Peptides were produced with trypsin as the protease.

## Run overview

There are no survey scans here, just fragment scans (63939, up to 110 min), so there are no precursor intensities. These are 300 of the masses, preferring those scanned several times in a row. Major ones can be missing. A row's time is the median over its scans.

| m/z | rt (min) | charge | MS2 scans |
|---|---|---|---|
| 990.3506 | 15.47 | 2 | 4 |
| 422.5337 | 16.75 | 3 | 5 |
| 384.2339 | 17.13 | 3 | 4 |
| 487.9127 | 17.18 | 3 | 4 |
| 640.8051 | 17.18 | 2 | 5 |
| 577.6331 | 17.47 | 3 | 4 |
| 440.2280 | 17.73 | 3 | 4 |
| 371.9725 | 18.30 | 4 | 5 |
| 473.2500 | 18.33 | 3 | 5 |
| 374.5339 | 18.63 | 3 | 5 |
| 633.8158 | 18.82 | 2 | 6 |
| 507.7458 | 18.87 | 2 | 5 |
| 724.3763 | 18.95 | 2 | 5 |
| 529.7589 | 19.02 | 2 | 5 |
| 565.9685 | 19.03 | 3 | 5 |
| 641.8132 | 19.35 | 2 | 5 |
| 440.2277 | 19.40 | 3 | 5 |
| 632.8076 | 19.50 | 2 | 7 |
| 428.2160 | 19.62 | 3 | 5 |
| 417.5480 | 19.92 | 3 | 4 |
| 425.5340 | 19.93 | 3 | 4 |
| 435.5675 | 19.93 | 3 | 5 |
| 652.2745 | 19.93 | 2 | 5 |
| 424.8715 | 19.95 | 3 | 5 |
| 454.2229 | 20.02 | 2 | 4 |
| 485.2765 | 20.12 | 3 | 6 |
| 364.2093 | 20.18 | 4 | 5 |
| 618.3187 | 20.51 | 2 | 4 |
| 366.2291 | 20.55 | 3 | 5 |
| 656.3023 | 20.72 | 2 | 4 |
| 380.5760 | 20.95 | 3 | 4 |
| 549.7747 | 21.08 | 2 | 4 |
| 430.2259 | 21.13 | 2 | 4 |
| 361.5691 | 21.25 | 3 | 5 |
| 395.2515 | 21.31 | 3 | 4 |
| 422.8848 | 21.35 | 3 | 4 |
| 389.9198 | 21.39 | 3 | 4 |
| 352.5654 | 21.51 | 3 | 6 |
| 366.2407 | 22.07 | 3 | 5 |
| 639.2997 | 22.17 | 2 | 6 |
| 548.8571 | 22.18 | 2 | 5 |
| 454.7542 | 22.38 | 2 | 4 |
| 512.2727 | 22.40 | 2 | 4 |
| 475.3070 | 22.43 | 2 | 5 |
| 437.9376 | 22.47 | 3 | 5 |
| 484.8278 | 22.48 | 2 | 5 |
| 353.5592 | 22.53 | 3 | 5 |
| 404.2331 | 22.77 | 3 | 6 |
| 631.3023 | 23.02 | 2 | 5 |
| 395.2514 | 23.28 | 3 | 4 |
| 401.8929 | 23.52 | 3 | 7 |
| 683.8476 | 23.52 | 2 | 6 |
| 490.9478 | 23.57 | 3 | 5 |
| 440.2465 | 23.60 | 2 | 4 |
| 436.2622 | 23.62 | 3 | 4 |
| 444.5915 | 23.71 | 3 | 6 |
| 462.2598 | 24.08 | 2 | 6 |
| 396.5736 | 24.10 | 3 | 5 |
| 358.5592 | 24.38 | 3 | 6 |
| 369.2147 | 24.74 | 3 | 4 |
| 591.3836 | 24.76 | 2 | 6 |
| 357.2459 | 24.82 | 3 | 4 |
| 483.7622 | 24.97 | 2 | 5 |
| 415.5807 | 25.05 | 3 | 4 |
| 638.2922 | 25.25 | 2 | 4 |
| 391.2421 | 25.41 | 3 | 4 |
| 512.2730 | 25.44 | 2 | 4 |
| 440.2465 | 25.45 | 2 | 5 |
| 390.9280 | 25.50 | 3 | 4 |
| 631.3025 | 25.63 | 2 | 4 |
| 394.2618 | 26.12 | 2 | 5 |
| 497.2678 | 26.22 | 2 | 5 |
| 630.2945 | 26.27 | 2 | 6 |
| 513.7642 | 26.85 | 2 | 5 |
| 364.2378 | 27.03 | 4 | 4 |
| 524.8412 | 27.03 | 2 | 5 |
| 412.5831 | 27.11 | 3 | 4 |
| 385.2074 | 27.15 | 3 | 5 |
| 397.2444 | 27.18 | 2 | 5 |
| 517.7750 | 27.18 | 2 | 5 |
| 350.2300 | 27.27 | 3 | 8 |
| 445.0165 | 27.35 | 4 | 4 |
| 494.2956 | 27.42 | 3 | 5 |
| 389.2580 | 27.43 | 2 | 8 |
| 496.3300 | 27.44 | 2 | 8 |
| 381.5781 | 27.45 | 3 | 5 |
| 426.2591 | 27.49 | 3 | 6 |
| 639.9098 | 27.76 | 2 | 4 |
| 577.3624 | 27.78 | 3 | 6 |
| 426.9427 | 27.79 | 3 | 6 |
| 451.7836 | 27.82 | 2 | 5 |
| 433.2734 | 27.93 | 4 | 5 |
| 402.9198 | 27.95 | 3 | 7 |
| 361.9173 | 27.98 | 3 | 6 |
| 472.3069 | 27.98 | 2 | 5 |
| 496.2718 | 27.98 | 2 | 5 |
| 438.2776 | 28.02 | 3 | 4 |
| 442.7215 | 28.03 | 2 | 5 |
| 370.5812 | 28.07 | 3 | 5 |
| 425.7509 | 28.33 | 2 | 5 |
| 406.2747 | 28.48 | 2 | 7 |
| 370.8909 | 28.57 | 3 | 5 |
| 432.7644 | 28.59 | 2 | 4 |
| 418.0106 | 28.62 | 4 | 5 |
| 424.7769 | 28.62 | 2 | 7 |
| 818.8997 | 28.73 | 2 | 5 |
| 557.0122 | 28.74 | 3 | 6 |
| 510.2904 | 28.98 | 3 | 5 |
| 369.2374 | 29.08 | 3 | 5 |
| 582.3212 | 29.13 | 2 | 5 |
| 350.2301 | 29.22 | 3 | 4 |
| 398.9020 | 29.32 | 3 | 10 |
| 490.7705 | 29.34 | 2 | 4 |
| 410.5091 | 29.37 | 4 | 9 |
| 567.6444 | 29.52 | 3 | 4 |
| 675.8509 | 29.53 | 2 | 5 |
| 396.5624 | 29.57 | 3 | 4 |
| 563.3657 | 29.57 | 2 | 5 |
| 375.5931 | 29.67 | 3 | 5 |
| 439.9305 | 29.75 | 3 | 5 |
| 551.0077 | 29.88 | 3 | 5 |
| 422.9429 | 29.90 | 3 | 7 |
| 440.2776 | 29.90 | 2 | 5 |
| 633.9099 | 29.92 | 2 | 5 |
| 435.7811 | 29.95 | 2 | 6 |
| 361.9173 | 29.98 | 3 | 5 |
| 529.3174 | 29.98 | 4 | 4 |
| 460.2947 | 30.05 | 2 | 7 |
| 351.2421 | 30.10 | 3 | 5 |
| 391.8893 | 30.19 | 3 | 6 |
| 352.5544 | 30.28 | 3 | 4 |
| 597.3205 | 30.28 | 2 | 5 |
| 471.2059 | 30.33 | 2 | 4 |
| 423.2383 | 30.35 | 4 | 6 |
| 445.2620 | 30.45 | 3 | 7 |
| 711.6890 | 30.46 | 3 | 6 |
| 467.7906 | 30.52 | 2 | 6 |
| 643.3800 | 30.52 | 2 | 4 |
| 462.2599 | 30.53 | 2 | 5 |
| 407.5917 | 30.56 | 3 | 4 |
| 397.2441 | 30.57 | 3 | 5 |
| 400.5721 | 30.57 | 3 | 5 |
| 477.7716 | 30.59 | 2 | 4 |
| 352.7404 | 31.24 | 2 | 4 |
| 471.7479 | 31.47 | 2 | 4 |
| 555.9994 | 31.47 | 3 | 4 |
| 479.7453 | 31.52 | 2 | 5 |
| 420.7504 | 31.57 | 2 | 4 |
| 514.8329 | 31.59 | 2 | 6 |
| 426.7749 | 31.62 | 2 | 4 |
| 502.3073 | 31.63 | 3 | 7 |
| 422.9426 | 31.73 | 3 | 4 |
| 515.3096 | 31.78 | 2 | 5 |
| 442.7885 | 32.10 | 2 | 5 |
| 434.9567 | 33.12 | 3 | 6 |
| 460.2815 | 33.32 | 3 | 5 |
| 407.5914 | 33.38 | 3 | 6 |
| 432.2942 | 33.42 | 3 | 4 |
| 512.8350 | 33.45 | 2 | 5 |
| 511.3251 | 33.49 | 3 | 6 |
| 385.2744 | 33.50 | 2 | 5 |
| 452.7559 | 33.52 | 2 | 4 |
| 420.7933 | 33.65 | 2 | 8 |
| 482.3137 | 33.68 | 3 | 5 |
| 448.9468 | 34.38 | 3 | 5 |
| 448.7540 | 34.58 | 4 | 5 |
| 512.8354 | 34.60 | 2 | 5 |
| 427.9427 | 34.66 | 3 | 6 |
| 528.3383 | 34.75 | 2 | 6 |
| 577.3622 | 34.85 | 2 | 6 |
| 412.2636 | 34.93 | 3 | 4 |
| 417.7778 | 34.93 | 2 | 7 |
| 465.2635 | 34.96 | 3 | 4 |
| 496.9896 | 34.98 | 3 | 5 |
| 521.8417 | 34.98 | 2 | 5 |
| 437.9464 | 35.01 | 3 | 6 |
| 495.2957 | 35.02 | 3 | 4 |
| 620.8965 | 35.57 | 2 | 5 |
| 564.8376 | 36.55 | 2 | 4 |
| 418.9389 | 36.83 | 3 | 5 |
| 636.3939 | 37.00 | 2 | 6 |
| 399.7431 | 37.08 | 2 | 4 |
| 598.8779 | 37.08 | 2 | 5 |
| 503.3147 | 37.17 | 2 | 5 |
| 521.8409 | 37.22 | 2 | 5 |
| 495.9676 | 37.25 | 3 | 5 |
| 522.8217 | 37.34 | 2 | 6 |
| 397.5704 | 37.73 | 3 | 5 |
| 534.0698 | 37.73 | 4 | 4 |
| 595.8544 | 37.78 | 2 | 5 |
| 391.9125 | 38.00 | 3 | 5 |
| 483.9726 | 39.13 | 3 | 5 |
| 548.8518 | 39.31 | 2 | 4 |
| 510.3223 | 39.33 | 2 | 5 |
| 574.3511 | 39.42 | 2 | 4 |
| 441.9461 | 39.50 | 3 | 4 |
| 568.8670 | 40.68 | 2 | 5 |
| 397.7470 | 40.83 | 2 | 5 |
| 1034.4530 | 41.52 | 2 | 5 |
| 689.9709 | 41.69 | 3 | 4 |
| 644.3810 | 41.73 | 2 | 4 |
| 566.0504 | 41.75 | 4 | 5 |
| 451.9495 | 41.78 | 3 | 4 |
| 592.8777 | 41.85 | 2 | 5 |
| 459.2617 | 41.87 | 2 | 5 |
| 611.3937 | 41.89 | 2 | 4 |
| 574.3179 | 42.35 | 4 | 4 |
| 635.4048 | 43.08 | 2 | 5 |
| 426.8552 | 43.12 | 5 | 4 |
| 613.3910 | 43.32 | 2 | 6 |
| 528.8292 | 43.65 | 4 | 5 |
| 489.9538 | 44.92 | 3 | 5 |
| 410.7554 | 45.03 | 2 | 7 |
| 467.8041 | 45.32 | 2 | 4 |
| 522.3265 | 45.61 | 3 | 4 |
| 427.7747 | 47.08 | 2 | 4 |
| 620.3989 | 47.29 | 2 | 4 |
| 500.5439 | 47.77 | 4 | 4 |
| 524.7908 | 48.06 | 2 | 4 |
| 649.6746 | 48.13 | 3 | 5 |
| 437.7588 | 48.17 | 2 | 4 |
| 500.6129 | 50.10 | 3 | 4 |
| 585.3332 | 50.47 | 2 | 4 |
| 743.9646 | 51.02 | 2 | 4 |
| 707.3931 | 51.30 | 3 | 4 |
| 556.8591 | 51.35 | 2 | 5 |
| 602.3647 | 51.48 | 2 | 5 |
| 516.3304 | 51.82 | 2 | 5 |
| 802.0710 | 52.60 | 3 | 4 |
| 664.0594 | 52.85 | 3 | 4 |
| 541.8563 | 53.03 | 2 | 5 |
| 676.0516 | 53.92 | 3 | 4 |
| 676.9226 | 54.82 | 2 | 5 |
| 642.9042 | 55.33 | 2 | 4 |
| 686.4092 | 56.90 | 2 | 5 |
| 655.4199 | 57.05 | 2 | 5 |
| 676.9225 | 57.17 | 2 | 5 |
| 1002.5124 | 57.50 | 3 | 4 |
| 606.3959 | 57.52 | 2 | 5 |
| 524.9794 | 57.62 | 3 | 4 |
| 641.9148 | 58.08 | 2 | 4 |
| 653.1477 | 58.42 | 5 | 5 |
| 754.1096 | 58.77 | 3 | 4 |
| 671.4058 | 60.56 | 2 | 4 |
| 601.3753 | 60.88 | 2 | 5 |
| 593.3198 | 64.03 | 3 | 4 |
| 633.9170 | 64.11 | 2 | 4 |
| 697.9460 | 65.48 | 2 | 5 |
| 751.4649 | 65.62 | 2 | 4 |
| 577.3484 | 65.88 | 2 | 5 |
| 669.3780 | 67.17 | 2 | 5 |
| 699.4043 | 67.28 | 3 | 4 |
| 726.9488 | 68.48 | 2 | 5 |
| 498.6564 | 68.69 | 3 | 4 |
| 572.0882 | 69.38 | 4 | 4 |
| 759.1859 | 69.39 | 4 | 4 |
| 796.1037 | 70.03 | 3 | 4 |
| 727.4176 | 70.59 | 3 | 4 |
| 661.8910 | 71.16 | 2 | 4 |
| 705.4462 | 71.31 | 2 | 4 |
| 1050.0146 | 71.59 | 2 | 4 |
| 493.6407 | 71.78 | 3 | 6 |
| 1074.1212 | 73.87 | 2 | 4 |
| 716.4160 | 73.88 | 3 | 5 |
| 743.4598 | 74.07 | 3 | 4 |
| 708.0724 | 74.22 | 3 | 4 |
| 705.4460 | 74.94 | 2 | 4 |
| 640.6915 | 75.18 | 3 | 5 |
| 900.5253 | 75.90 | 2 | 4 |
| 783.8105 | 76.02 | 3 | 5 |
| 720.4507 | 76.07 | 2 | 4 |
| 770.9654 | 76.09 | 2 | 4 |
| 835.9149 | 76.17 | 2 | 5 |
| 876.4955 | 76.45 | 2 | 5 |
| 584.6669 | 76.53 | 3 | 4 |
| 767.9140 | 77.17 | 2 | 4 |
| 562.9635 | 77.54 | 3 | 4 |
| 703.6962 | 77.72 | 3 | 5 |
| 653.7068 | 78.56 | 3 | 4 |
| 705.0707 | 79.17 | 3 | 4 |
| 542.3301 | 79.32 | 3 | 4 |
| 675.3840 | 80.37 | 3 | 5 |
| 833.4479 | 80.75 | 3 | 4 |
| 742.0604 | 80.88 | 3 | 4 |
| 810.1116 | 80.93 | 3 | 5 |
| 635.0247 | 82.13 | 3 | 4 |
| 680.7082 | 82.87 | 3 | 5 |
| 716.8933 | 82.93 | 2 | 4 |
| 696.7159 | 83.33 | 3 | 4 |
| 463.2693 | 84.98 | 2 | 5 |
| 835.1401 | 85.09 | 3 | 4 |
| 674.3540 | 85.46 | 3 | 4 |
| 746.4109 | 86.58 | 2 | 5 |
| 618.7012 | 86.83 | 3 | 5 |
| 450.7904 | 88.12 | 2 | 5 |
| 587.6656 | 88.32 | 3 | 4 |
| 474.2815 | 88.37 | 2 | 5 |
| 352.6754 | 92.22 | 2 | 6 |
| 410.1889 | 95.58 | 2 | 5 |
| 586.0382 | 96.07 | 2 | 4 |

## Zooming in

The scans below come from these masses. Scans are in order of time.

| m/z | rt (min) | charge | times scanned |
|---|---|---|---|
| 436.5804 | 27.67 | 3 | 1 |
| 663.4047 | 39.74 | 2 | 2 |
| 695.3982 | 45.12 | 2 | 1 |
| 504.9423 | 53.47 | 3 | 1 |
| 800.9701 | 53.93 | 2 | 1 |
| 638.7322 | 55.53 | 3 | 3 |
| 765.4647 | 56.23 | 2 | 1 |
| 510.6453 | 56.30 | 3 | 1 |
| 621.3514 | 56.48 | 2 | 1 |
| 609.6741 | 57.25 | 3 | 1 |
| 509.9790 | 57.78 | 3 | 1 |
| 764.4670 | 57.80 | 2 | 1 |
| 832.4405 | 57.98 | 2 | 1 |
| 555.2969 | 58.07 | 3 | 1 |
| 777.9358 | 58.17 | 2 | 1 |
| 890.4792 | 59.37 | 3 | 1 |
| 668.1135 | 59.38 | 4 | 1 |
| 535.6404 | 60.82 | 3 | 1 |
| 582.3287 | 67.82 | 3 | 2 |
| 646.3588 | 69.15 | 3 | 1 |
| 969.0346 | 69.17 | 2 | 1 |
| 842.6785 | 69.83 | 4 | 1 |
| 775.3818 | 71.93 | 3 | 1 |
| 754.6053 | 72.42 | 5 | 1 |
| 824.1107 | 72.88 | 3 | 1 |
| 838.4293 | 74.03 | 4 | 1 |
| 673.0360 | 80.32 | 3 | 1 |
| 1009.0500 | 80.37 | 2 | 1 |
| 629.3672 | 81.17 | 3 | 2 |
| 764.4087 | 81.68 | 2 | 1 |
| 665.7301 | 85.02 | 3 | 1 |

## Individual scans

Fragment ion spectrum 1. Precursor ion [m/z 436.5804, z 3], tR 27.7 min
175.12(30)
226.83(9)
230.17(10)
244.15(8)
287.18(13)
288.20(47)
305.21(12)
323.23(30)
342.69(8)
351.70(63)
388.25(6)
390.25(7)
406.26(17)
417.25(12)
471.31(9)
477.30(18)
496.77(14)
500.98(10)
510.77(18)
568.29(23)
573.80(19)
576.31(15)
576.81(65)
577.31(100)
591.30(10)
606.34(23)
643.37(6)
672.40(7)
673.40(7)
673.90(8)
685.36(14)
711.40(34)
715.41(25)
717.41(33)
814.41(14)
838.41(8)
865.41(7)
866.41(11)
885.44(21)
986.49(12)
Top hit: [TMTpro]-TAEEREIR
Est. probability: 99%
Fragment ions:
y5(2+) 351.70
y2 288.20
y1 175.12
b3 606.34
y7-NH3 885.44
b6(2+) 510.77
b2 477.30
b1 406.26
y5-NH3 685.36
y6-NH3 814.41
y4(2+) 287.18
tag ion 305.21
y3 417.25
y5-H2O(2+) 342.69

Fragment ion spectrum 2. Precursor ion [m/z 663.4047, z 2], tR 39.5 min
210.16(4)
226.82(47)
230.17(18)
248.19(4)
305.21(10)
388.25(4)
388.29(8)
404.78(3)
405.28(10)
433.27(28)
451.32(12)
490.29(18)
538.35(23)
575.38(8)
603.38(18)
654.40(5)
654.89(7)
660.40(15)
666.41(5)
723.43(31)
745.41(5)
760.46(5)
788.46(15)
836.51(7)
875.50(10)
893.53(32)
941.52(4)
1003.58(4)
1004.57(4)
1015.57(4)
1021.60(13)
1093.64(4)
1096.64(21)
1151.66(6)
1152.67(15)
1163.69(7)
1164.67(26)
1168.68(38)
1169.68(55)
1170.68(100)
Top hit: [TMTpro]-QGLGQSK[TMTpro]
Est. probability: 99%
Fragment ions:
y6 893.53
y4 723.43
b1 433.27
y2 538.35
b3 603.38
b2 490.29
b4 660.40
b5 788.46
y1 451.32
tag ion 305.21
a1 405.28
b6 875.50
a3 575.38
precursor-NH3(2+) 654.89
y5 836.51
a5 760.46
y3 666.41
precursor-H2O(2+) 654.40

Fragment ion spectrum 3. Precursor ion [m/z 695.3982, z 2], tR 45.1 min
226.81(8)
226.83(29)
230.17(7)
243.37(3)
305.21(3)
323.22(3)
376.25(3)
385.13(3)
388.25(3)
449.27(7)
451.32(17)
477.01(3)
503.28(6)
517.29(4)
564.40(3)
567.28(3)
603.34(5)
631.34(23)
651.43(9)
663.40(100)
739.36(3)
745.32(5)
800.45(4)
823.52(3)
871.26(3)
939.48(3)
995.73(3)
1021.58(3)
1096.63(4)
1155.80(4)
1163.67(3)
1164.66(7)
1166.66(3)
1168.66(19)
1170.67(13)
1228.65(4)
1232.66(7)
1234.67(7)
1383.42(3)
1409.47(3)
Top hit: [TMTpro]-M[Oxidation]DATSLK[TMTpro]
Est. probability: 90%
Fragment ions:
precursor-CH4SO(2+) 663.40
y1 451.32
y3 651.43
b2-CH4SO 503.28
b4 739.36
y5 823.52
b2 567.28
b6 939.48
tag ion 305.21
y2 564.40

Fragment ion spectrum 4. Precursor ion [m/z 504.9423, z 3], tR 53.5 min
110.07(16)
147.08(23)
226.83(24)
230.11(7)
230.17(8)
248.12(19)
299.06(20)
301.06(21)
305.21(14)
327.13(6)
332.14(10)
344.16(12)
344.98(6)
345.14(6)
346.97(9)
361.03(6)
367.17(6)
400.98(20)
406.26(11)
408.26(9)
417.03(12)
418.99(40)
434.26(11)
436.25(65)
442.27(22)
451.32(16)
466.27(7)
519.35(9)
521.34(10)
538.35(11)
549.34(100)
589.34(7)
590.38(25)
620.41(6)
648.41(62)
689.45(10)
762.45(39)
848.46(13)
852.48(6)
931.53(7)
Top hit: [TMTpro]-HFITQHLPTD
Est. probability: 90%
Fragment ions:
b1 442.27
H immonium 110.07
tag ion 305.21
y3 332.14
b5 931.53
b2 589.34
b5(2+) 466.27

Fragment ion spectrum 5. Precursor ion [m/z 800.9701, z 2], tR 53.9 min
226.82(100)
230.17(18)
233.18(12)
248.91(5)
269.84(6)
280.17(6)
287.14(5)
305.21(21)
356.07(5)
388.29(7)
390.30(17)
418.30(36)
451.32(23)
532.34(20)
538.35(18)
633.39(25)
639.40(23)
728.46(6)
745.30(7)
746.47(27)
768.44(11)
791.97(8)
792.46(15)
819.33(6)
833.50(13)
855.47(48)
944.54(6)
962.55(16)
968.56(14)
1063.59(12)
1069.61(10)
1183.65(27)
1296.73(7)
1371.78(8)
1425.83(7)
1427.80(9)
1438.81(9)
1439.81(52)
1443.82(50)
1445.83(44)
Top hit: [TMTpro]-INTISETSK[TMTpro]
Est. probability: 99%
Fragment ions:
y5 855.47
b1 418.30
y8 1183.65
b4 746.47
b3 633.39
y1 451.32
y3 639.40
tag ion 305.21
b2 532.34
y2 538.35
a1 390.30
b6 962.55
precursor-NH3(2+) 792.46
y6 968.56
b5 833.50
b7 1063.59
y4 768.44
y7 1069.61
precursor-H2O(2+) 791.97
b4-H2O 728.46
b6-H2O 944.54

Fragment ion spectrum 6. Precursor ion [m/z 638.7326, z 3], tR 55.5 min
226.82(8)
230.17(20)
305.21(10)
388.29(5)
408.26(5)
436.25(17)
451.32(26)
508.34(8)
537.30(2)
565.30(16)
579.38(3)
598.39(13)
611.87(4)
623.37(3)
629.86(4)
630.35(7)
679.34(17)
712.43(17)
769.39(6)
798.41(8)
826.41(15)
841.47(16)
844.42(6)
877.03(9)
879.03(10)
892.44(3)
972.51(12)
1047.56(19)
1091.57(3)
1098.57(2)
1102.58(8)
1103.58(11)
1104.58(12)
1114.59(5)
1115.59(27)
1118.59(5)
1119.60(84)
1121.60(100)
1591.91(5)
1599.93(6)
Top hit: [TMTpro]-IEK[TMTpro]NEIQK[TMTpro]
Est. probability: 55%
Other contenders: [TMTpro]-NK[TMTpro]LEEIQK[TMTpro] (5%)
Fragment ions (first sequence):
y1 451.32
tag ion 305.21
b5(2+) 611.87
y2 579.38

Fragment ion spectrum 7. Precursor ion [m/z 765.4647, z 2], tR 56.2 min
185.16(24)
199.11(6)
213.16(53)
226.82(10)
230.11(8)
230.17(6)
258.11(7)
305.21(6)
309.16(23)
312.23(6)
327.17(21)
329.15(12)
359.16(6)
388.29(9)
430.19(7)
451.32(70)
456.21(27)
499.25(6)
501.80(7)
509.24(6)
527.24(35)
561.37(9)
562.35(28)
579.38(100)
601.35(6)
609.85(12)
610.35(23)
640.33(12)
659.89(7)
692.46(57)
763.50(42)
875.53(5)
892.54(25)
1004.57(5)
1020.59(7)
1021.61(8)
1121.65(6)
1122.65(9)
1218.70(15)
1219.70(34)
Top hit: VLVPTQEAIQK[TMTpro]
Est. probability: 99%
Fragment ions:
y2 579.38
y1 451.32
y3 692.46
b2 213.16
y4 763.50
int(PTQEA) 527.24
y2-NH3 562.35
int(PTQE) 456.21
y5 892.54
a2 185.16
int(PTQ-H2O) 309.16
int(PTQ) 327.17
y8 1218.70
int(QEA) 329.15
int(PTQEAI) 640.33
y8(2+) 609.85
y2-H2O 561.37
int(TQ) 230.11
y6 isotope 1021.61
y6-H2O(2+) 501.80
int(TQEA) 430.19
y6 1020.59
int(QE) 258.11
int(TQE) 359.16
y7 1121.65
tag ion 305.21
int(PT) 199.11
b3 312.23

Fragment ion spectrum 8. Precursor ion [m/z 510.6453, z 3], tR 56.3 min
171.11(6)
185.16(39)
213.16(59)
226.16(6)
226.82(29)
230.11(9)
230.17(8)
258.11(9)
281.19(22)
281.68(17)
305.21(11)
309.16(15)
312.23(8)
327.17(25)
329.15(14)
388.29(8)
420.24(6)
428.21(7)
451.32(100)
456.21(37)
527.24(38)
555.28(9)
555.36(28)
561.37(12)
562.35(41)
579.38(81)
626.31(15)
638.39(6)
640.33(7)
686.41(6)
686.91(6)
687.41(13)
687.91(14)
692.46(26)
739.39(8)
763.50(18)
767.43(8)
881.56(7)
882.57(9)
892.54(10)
Same neutral mass as scan 7, at another charge and at about the same time. Shared peaks include scan 7's b2, b3, y1, y2, y3, y4 and y5.
Top hit: VLVPTQEAIQK[TMTpro]
Est. probability: 99%
Fragment ions:
y1 451.32
y2 579.38
b2 213.16
y2-NH3 562.35
a2 185.16
int(PTQEA) 527.24
int(PTQE) 456.21
y3 692.46
int(PTQ) 327.17
y4 763.50
y2-NH3(2+) 281.68
int(PTQ-H2O) 309.16
int(QEA) 329.15
y2-H2O 561.37
tag ion 305.21
y5 892.54
int(QE) 258.11
int(TQ) 230.11
b7 767.43
b3 312.23
int(PTQEAI) 640.33
b6 638.39
y1(2+) 226.16

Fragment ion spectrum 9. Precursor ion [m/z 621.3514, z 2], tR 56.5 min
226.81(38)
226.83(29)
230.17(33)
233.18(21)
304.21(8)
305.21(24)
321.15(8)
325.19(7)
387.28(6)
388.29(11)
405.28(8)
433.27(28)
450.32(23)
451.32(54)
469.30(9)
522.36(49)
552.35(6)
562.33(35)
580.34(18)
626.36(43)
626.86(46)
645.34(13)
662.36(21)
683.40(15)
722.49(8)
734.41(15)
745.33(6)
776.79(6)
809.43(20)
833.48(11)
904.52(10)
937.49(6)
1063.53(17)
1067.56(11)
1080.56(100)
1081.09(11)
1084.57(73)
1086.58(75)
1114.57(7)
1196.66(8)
Top hit: [TMTpro]-QFPGVAYR
Est. probability: 99%
Fragment ions:
b2-H2O 562.33
b1 433.27
tag ion 305.21
y6 662.36
y7 809.43
b2 580.34
b4 734.41
y6-NH3 645.34
b5 833.48
b6 904.52
a1 405.28
y2-NH3 321.15
int(PGVA) 325.19
a2 552.35

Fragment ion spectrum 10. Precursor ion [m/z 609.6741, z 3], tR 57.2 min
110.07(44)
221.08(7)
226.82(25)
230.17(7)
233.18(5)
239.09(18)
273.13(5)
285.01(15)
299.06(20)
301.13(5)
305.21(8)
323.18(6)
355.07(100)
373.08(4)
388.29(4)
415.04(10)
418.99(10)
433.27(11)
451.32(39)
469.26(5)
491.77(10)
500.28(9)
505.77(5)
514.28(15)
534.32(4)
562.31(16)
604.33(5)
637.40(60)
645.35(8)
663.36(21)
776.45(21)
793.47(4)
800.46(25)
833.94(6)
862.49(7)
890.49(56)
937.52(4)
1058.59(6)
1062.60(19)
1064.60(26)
Top hit: [TMTpro]-QETLNHYWK[TMTpro]
Est. probability: 99%
Fragment ions:
y2 637.40
b5 890.49
H immonium 110.07
y1 451.32
y3 800.46
b4 776.45
b3 663.36
b2 562.31
b6(2+) 514.28
b1 433.27
tag ion 305.21
b3-H2O 645.35
a5 862.49
int(HY) 301.13
y4(2+) 469.26
b6-NH3(2+) 505.77
int(HY-CO) 273.13
a2 534.32
y4 937.52

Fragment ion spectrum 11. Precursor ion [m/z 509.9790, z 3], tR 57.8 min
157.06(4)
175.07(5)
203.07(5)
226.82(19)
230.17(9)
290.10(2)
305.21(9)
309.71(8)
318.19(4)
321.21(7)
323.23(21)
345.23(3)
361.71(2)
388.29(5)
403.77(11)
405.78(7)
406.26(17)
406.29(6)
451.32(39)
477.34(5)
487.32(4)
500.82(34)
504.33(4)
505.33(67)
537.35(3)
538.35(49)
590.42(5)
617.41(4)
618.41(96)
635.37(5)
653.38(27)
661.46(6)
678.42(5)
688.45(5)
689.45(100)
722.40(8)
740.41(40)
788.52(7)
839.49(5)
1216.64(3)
Top hit: [TMTpro]-TVLAVSDSK[TMTpro]
Est. probability: 99%
Fragment ions:
b4 689.45
b3 618.41
b2 505.33
y2 538.35
y4 740.41
y1 451.32
y3 653.38
b1 406.26
tag ion 305.21
y4-H2O 722.40
b5 788.52
a4 661.46
a3 590.42
y3-H2O 635.37
int(SD) 203.07
a2 477.34
int(SD-CO) 175.07
b2-H2O 487.32
y3-H2O(2+) 318.19
y4-H2O(2+) 361.71
int(SDS) 290.10

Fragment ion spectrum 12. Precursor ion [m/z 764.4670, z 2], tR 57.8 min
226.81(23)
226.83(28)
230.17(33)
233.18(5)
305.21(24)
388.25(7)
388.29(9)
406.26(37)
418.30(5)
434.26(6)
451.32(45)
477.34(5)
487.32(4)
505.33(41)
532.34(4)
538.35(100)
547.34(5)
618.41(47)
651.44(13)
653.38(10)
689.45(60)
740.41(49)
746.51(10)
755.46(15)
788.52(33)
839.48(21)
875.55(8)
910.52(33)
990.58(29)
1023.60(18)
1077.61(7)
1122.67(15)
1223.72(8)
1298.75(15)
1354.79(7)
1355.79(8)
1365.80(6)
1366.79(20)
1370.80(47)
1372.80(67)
The same neutral mass as scan 11, in a different charge state and at about the same time. Recurring here: scan 11's b2, b3, b4, b5, y1, y2, y3 and y4.
Top hit: [TMTpro]-TVLAVSDSK[TMTpro]
Est. probability: 99%
Fragment ions:
y2 538.35
b4 689.45
y4 740.41
b3 618.41
y1 451.32
b2 505.33
b1 406.26
y6 910.52
b5 788.52
b7 990.58
tag ion 305.21
y5 839.48
y7 1023.60
precursor-H2O(2+) 755.46
y8 1122.67
y3 653.38
b6 875.55
b8 1077.61
a2 477.34
b2-H2O 487.32

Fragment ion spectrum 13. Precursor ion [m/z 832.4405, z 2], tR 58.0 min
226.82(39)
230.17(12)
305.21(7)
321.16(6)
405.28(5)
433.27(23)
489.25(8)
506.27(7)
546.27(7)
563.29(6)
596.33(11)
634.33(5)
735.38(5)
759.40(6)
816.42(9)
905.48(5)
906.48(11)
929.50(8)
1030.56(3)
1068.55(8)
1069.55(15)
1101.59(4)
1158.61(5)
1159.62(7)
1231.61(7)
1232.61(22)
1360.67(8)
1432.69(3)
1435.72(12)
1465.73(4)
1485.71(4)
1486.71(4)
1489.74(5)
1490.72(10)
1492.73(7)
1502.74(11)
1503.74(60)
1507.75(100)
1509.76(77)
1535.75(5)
Top hit: [TMTpro]-QYYGITAGPAYR
Est. probability: 95%
Other contenders: [TMTpro]-QYYGLTAGPAYR (5%)
Fragment ions (first sequence):
b1 433.27
b2 596.33
b4 816.42
y10 1068.55
y4-NH3 489.25
b5 929.50
y5-NH3 546.27
y11 1231.61
tag ion 305.21
y4 506.27
b3 759.40
y5 563.29
y2-NH3 321.16
y9 905.48
y7 735.38
y6 634.33
b8 1158.61
a1 405.28
b7 1101.59
b6 1030.56

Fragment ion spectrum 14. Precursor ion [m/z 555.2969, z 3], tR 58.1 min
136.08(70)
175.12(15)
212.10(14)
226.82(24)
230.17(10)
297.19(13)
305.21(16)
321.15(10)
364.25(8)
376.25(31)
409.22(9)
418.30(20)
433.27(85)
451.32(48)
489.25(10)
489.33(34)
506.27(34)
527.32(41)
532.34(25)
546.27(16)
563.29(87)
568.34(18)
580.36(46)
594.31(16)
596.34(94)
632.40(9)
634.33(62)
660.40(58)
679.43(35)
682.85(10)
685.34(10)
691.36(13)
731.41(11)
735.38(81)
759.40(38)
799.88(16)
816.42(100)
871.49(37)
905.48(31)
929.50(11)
The same neutral mass as scan 13, in a different charge state and at about the same time. The peaks in common include that scan's b3, b4, b5, y4, y5, y6, y7 and y9.
Top hit: [TMTpro]-QYYGITAGPAYR
Est. probability: 95%
Other contenders: [TMTpro]-QYYGLTAGPAYR (5%)
Fragment ions (first sequence):
b4 816.42
b2 596.34
y5 563.29
b1 433.27
y7 735.38
Y immonium 136.08
y6 634.33
b3 759.40
y4 506.27
y9 905.48
a2 568.34
tag ion 305.21
y5-NH3 546.27
y1 175.12
a3 731.41
b5 929.50
y4-NH3 489.25
y2-NH3 321.15
y3 409.22

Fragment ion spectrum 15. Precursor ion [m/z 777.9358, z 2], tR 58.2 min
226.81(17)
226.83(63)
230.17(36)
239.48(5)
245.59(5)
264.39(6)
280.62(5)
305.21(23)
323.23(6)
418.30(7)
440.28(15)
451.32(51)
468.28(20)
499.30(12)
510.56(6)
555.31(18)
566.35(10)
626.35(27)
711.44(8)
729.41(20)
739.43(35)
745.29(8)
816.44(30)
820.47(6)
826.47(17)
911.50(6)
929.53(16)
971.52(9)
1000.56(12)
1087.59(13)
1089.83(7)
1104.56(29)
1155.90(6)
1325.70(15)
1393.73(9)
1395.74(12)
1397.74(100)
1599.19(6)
Top hit: [TMTpro]-YSALSYDK[TMTpro]
Est. probability: 99%
Fragment ions:
y1 451.32
b4 739.43
y4 816.44
b7 1104.56
b3 626.35
tag ion 305.21
y3 729.41
b1 468.28
b2 555.31
b5 826.47
y5 929.53
a1 440.28
y7 1087.59
y6 1000.56
y2 566.35
b6-H2O 971.52
a4 711.44

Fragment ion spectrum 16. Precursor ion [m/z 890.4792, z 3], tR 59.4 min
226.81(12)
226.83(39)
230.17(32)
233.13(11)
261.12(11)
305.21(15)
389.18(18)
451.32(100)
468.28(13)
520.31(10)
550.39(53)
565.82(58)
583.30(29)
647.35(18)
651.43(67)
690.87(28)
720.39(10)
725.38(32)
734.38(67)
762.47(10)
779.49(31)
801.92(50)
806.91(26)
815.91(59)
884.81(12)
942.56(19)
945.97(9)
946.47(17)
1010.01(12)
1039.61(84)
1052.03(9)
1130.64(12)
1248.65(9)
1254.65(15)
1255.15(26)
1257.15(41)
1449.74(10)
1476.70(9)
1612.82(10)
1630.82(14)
Top hit: [TMTpro]-YDK[TMTpro]DYSSYPYQTVK[TMTpro]
Est. probability: 99%
Fragment ions:
y1 451.32
y6 1039.61
b7(2+) 734.38
y3 651.43
b8(2+) 815.91
b4(2+) 565.82
y2 550.39
b7-H2O(2+) 725.38
y4 779.49
b2 583.30
b6(2+) 690.87
b8-H2O(2+) 806.91
y5 942.56
b5(2+) 647.35
int(PYQ) 389.18
b10(2+) isotope 946.47
tag ion 305.21
b8 1630.82
b1 468.28
precursor-NH3(3+) 884.81
b4 1130.64
b11(2+) 1010.01
int(YP) 261.12
int(YP-CO) 233.13
y4-NH3 762.47
b8-H2O 1612.82
b7-H2O 1449.74
y6(2+) 520.31
b10(2+) 945.97

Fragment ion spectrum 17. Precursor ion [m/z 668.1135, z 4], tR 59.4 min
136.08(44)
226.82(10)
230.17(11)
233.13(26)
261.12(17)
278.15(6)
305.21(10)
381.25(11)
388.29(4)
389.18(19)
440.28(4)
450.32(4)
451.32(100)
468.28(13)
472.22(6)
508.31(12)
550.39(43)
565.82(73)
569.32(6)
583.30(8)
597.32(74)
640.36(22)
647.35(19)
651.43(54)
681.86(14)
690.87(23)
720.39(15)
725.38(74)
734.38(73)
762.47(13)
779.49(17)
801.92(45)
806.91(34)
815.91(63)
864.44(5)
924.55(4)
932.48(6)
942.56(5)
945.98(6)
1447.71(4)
The same neutral mass as scan 16, in a different charge state and at about the same time. Shared peaks include that scan's b7(2+), b8(2+), b10(2+), y1, y2, y3, y4 and y5.
Top hit: [TMTpro]-YDK[TMTpro]DYSSYPYQTVK[TMTpro]
Est. probability: 99%
Fragment ions:
y1 451.32
b7-H2O(2+) 725.38
b4(2+) 565.82
b7(2+) 734.38
b8(2+) 815.91
y3 651.43
Y immonium 136.08
y2 550.39
b8-H2O(2+) 806.91
int(YP-CO) 233.13
b6(2+) 690.87
b5(2+) 647.35
int(PYQ) 389.18
y4 779.49
int(YP) 261.12
b6-H2O(2+) 681.86
y4-NH3 762.47
b1 468.28
b3(2+) 508.31
y4-H2O(2+) 381.25
tag ion 305.21
b2 583.30
b10(2+) 945.98
b9(2+) 864.44
y5 942.56
a1 440.28
y5-H2O 924.55

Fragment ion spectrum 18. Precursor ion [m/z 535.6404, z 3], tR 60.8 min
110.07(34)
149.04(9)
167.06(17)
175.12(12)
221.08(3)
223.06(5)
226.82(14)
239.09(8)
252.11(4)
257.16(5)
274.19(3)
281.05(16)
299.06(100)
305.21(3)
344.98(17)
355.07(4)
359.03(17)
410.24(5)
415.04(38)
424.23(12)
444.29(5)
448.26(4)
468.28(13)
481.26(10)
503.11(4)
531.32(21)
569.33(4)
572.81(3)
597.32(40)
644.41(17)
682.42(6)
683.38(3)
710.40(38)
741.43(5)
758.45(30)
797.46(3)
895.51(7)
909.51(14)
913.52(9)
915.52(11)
Top hit: [TMTpro]-YELHNLSAVVR
Est. probability: 99%
Fragment ions:
b2 597.32
b3 710.40
H immonium 110.07
y7 758.45
y5 531.32
y6 644.41
b1 468.28
b4(2+) 424.23
y1 175.12
b5(2+) 481.26
y8 895.51
y2-NH3 257.16
y4 444.29
y7-NH3 741.43
y10(2+) 569.33
int(HN) 252.11
y8(2+) 448.26
y2 274.19
b7-NH3(2+) 572.81
tag ion 305.21

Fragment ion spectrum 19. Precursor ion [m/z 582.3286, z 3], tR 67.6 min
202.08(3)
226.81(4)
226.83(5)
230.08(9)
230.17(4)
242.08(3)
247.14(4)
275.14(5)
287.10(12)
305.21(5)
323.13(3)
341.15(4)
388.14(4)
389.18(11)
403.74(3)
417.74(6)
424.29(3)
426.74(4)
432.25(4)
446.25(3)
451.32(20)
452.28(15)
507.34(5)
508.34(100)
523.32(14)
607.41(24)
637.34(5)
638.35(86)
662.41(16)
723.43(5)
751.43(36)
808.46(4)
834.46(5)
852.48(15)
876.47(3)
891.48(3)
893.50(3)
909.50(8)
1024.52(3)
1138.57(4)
Top hit: [TMTpro]-FADLTGN[Deamidated]NVGK[TMTpro]
Est. probability: 55%
Other contenders: [TMTpro]-FADLTGNN[Deamidated]VGK[TMTpro] (40%)
Fragment ions (first sequence):
y2 508.34
b3 638.35
b4 751.43
y3 607.41
y1 451.32
b5 852.48
b1 452.28
b2 523.32
int(GN[Deamidated]N) 287.10
int(N[Deamidated]N) 230.08
b6 909.50
tag ion 305.21
b5-H2O 834.46
a4 723.43
int(TGN[Deamidated]N) 388.14
b8 1138.57
y6-NH3 876.47
b7 1024.52
a1 424.29
b6-H2O 891.48
int(N[Deamidated]N-CO) 202.08
y6 893.50

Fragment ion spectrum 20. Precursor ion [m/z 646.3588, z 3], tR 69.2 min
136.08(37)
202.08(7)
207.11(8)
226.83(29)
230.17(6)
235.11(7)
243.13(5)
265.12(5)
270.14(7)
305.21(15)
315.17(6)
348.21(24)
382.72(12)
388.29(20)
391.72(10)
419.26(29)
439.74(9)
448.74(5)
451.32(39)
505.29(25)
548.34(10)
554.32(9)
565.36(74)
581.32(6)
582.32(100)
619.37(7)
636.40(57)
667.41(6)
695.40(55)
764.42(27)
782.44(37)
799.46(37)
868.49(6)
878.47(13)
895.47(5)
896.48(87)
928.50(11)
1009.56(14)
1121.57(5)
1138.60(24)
Top hit: [TMTpro]-NYLSNLEYANK[TMTpro]
Est. probability: 99%
Fragment ions:
b2 582.32
b5 896.48
y2 565.36
y3 636.40
b3 695.40
y1 451.32
y4 799.46
b4 782.44
Y immonium 136.08
b1 419.26
b4-H2O 764.42
b7 1138.60
tag ion 305.21
b6 1009.56
b5-H2O 878.47
y5 928.50
y2-NH3 548.34
y4-NH3(2+) 391.72
a2 554.32
int(YA-CO) 207.11
int(YA) 235.11
int(SN) 202.08
y3-NH3 619.37
int(LSN) 315.17
a3 667.41
a5 868.49
int(LE) 243.13
b7-NH3 1121.57

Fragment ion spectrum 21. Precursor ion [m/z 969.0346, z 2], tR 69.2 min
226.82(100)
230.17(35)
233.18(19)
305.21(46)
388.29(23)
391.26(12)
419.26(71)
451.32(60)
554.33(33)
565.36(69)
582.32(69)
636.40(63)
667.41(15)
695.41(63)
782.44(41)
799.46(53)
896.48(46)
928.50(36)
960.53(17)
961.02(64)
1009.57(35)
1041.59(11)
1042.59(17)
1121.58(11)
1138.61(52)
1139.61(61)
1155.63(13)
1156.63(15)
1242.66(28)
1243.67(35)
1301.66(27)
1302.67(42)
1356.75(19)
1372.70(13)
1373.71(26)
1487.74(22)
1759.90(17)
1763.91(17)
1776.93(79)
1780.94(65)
The same neutral mass as scan 20, at another charge and at about the same time. Shared peaks include that scan's b5, b6, b7, y1, y2, y3, y4 and y5.
Top hit: [TMTpro]-NYLSNLEYANK[TMTpro]
Est. probability: 99%
Fragment ions:
b1 419.26
y2 565.36
b2 582.32
b3 695.41
y3 636.40
b7 isotope 1139.61
y1 451.32
y4 799.46
b7 1138.61
tag ion 305.21
b5 896.48
b8 isotope 1302.67
b4 782.44
y5 928.50
b6 1009.57
y8 isotope 1243.67
a2 554.33
y8 1242.66
b8 1301.66
precursor-NH3(2+) 960.53
y7 isotope 1156.63
a3 667.41
b9 1372.70
y7 1155.63
a1 391.26
b7-NH3 1121.58
y6 1041.59

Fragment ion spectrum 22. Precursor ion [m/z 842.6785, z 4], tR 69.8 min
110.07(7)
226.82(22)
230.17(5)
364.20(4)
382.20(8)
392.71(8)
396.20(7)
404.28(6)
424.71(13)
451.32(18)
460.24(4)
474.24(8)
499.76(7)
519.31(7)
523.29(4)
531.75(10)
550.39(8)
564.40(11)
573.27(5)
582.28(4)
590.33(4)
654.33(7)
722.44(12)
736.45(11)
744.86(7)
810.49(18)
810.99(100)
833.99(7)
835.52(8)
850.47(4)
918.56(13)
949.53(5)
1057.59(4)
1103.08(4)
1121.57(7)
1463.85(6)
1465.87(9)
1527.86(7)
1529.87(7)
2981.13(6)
Top hit: [TMTpro]-M[Oxidation]AMHGVDTPIDYLNSHGTSTPVGDVK[TMTpro] with an M+1 precursor
Est. probability: 75%
Other contenders: [TMTpro]-MAM[Oxidation]HGVDTPIDYLNSHGTSTPVGDVK[TMTpro] with an M+1 precursor (10%)
Fragment ions (first sequence):
y1 451.32
b5(2+) 424.71
y6 918.56
y4 722.44
b7(2+) 531.75
y2 550.39
b6(2+) 474.24
b4(2+) 396.20
b11(2+) 744.86
b3 654.33
H immonium 110.07
b8-H2O(2+) 573.27
b8(2+) 582.28
b2 523.29
b3-CH4SO 590.33

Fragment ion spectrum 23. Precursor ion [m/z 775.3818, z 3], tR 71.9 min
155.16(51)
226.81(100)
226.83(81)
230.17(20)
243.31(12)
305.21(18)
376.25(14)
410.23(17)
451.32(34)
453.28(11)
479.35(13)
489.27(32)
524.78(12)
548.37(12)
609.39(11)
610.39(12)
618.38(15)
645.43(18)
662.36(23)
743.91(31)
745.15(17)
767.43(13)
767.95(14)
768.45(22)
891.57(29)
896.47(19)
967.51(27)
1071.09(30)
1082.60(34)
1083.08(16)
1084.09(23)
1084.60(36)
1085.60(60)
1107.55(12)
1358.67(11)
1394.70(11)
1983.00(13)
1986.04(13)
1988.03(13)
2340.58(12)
Top hit: unknown

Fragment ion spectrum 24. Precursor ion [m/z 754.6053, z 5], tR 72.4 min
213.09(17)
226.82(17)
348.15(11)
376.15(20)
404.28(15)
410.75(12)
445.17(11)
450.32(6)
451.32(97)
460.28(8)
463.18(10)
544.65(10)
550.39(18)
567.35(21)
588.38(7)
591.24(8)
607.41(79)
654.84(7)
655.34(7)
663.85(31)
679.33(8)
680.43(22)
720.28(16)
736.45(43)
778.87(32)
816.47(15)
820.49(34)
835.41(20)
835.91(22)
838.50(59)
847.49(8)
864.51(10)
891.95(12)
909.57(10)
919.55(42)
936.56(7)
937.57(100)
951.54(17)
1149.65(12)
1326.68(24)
Top hit: [TMTpro]-AQDNGESHGGVAEILIQNPPAHLGQPVFHK[TMTpro]
Est. probability: 60%
Fragment ions:
y1 451.32
b13(2+) 778.87
b14(2+) isotope 835.91
b14(2+) 835.41
y12(2+) 816.47
b15(2+) 891.95
y12(3+) 544.65
y2 588.38
Apparently also in the isolation window: [TMTpro]-VYLGTVPDYSQEGVK[TMTpro]/3 at m/z 755.09, with y2 550.39, b2 567.35, y3 607.41, b3 680.43, y4 736.45, b5 838.50, y5 864.51, b6 937.57, y6 951.54, b8 1149.65, y9 1326.68

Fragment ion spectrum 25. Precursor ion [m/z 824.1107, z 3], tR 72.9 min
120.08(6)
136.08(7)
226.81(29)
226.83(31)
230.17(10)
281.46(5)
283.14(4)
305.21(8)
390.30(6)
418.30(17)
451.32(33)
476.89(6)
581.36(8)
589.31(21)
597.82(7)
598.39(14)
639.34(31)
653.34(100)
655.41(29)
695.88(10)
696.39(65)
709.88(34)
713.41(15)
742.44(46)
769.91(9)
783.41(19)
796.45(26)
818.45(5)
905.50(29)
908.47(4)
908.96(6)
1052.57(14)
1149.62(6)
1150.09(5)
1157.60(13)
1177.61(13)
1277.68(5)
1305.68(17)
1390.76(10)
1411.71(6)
Top hit: [TMTpro]-RDNLTGSEQIFYSGFK[TMTpro]
Est. probability: 99%
Fragment ions:
b9(2+) 653.34
y4 742.44
b10(2+) 709.88
y1 451.32
y5 905.50
y3 655.41
b8(2+) 589.31
b11(2+) 783.41
b9 1305.68
y6 1052.57
y2 598.39
b8 1177.61
y2-NH3 581.36
tag ion 305.21
Y immonium 136.08
F immonium 120.08
a8 1149.62
a9 1277.68
b13(2+) 908.47

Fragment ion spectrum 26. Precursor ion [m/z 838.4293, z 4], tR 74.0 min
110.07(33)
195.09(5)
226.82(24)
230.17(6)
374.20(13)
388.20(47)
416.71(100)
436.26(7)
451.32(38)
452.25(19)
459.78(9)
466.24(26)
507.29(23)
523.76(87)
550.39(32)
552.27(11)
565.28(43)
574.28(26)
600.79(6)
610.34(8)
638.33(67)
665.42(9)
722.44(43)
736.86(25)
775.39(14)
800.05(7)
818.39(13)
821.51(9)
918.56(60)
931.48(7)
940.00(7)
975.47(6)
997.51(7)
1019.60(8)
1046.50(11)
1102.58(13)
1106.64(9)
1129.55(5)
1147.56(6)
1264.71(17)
Top hit: [TMTpro]-MAMHGVDTPIDYLNSHGTSTPVGDVK[TMTpro]
Est. probability: 99%
Fragment ions:
b5(2+) 416.71
b7(2+) 523.76
b3 638.33
y6 918.56
b4(2+) 388.20
b8-H2O(2+) 565.28
y4 722.44
y1 451.32
H immonium 110.07
y2 550.39
b6(2+) 466.24
b8(2+) 574.28
b11(2+) 736.86
b2 507.29
y10 1264.71
b4 775.39
y18(2+) 1102.58
b12(2+) 818.39
b7 1046.50
y3 665.42
y6(2+) 459.78
y8 1106.64
y5 821.51
y7 1019.60
a3 610.34
b1 436.26
b6 931.48
y15(2+) 940.00
y16(2+) 997.51
b8 1147.56
b15(2+) 975.47
b8-H2O 1129.55
int(HG) 195.09

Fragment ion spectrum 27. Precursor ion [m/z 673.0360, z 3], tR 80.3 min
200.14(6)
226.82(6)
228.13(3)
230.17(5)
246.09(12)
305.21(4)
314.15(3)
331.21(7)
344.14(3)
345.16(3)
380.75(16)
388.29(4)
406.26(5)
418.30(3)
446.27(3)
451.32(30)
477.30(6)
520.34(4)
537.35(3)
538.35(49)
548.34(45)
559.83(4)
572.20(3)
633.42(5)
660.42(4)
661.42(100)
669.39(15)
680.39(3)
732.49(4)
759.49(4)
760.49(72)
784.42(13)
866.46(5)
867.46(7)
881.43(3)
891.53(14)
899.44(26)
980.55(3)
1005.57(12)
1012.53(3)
Top hit: [TMTpro]-TAALVMNIDDMSK[TMTpro]
Est. probability: 99%
Fragment ions:
b4 661.42
b5 760.49
y2 538.35
b3 548.34
y1 451.32
y5 899.44
y3 669.39
b6 891.53
y4 784.42
b7 1005.57
int(MN) 246.09
b2 477.30
int(NI-CO) 200.14
a4 633.42
b1 406.26
tag ion 305.21
a5 732.49
a3 520.34
int(NI) 228.13
int(IDD) 344.14
y6 1012.53
y5-H2O 881.43
int(VMN) 345.16

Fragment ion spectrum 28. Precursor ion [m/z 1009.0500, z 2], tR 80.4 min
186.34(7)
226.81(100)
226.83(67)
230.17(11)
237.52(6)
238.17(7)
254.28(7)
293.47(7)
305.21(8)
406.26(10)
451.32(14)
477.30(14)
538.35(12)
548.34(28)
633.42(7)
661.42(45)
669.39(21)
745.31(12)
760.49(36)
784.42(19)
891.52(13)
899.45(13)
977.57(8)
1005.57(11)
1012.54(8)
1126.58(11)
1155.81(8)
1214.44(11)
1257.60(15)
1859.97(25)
Same neutral mass as scan 27, at another charge and at about the same time. Shared peaks include scan 27's b6, b7, y1, y2, y3, y4, y5 and y6.
Top hit: [TMTpro]-TAALVMNIDDMSK[TMTpro]
Est. probability: 99%
Fragment ions:
b4 661.42
b5 760.49
b3 548.34
y3 669.39
y4 784.42
y8 1257.60
b2 477.30
y1 451.32
y5 899.45
b6 891.52
y2 538.35
y7 1126.58
b7 1005.57
b1 406.26
y6 1012.54
tag ion 305.21
a7 977.57
a4 633.42

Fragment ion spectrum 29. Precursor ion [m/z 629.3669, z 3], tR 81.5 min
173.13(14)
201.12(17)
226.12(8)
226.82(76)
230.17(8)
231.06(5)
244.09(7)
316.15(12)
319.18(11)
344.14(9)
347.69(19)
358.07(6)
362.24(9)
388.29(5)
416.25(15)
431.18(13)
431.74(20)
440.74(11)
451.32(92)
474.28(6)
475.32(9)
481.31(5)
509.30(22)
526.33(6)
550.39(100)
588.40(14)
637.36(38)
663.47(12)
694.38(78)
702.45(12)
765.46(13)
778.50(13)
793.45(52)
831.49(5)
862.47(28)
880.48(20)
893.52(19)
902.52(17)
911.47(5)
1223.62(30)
Top hit: [TMTpro]-GFQGVSIDDIVK[TMTpro]
Est. probability: 99%
Fragment ions:
y2 550.39
y1 451.32
b4 694.38
b5 793.45
b3 637.36
b9 1223.62
b6-H2O 862.47
b2 509.30
b6 880.48
y5 893.52
int(SI) 201.12
int(SI-CO) 173.13
y4 778.50
a5 765.46
int(SIDD) 431.18
y3 663.47
int(SID) 316.15
b1 362.24
int(IDD) 344.14
int(DD) 231.06
a2 481.31

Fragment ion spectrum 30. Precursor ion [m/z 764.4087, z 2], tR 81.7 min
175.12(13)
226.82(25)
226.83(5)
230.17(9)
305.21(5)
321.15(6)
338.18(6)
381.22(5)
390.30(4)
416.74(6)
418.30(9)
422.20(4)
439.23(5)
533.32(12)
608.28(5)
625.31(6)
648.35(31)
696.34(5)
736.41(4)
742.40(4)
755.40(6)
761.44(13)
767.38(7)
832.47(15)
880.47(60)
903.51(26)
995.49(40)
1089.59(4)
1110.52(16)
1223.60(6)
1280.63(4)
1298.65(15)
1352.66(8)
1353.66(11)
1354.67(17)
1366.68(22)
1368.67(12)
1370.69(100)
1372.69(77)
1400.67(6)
Top hit: [TMTpro]-LDDIAAWTYR
Est. probability: 99%
Fragment ions:
y7 880.47
y8 995.49
b3 648.35
b6 903.51
y9 1110.52
b5 832.47
y1 175.12
b4 761.44
b2 533.32
b1 418.30
y6 767.38
y4 625.31
precursor-H2O(2+) 755.40
y2 338.18
y2-NH3 321.15
y5 696.34
y3 439.23
tag ion 305.21
y4-NH3 608.28
a1 390.30
y3-NH3 422.20
b7 1089.59

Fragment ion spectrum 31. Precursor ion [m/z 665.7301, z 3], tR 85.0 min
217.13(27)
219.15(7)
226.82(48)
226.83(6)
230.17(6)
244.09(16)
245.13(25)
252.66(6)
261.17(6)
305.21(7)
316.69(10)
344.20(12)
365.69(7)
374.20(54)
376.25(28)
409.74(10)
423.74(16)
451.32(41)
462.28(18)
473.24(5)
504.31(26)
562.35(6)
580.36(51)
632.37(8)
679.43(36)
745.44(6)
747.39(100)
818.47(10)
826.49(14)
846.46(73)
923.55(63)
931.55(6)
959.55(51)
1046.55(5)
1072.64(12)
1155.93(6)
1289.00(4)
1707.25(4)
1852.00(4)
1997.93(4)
Top hit: [TMTpro]-AQQDVLLPFVEK[TMTpro]
Est. probability: 99%
Fragment ions:
b4 747.39
b5 846.46
y5 923.55
b6 959.55
y2 580.36
y1 451.32
y3 679.43
b1 376.25
int(PF-CO) 217.13
b2 504.31
int(PF) 245.13
y5(2+) 462.28
int(QD) 244.09
y4 826.49
b7 1072.64
int(PFV) 344.20
a5 818.47
b3 632.37
tag ion 305.21
a6 931.55
y2-H2O 562.35
int(PFVE) 473.24

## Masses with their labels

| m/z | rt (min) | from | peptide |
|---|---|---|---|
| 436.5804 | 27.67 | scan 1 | [TMTpro]-TAEEREIR |
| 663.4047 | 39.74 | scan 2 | [TMTpro]-QGLGQSK[TMTpro] |
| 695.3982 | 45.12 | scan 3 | [TMTpro]-M[Oxidation]DATSLK[TMTpro] |
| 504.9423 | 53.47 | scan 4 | [TMTpro]-HFITQHLPTD |
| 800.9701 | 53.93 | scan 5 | [TMTpro]-INTISETSK[TMTpro] |
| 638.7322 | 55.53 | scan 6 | [TMTpro]-IEK[TMTpro]NEIQK[TMTpro] (uncertain) |
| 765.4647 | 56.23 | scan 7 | VLVPTQEAIQK[TMTpro] |
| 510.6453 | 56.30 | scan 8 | VLVPTQEAIQK[TMTpro] |
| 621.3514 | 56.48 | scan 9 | [TMTpro]-QFPGVAYR |
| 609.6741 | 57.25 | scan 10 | [TMTpro]-QETLNHYWK[TMTpro] |
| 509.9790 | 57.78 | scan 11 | [TMTpro]-TVLAVSDSK[TMTpro] |
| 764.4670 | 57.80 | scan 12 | [TMTpro]-TVLAVSDSK[TMTpro] |
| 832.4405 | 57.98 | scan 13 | [TMTpro]-QYYGITAGPAYR |
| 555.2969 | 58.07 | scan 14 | [TMTpro]-QYYGITAGPAYR |
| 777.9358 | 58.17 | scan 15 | [TMTpro]-YSALSYDK[TMTpro] |
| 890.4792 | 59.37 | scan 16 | [TMTpro]-YDK[TMTpro]DYSSYPYQTVK[TMTpro] |
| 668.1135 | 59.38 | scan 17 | [TMTpro]-YDK[TMTpro]DYSSYPYQTVK[TMTpro] |
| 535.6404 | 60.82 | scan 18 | [TMTpro]-YELHNLSAVVR |
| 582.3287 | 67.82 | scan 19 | [TMTpro]-FADLTGN[Deamidated]NVGK[TMTpro] (site uncertain) |
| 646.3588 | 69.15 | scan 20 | [TMTpro]-NYLSNLEYANK[TMTpro] |
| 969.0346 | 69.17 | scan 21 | [TMTpro]-NYLSNLEYANK[TMTpro] |
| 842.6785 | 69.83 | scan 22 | [TMTpro]-M[Oxidation]AMHGVDTPIDYLNSHGTSTPVGDVK[TMTpro] with an M+1 precursor (site uncertain) |
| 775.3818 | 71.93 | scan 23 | unknown |
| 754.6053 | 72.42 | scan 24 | [TMTpro]-AQDNGESHGGVAEILIQNPPAHLGQPVFHK[TMTpro] (uncertain) |
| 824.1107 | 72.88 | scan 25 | [TMTpro]-RDNLTGSEQIFYSGFK[TMTpro] |
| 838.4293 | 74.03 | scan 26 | [TMTpro]-MAMHGVDTPIDYLNSHGTSTPVGDVK[TMTpro] |
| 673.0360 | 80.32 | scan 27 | [TMTpro]-TAALVMNIDDMSK[TMTpro] |
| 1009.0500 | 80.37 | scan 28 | [TMTpro]-TAALVMNIDDMSK[TMTpro] |
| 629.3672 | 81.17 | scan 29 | [TMTpro]-GFQGVSIDDIVK[TMTpro] |
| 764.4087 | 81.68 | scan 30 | [TMTpro]-LDDIAAWTYR |
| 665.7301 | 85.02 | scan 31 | [TMTpro]-AQQDVLLPFVEK[TMTpro] |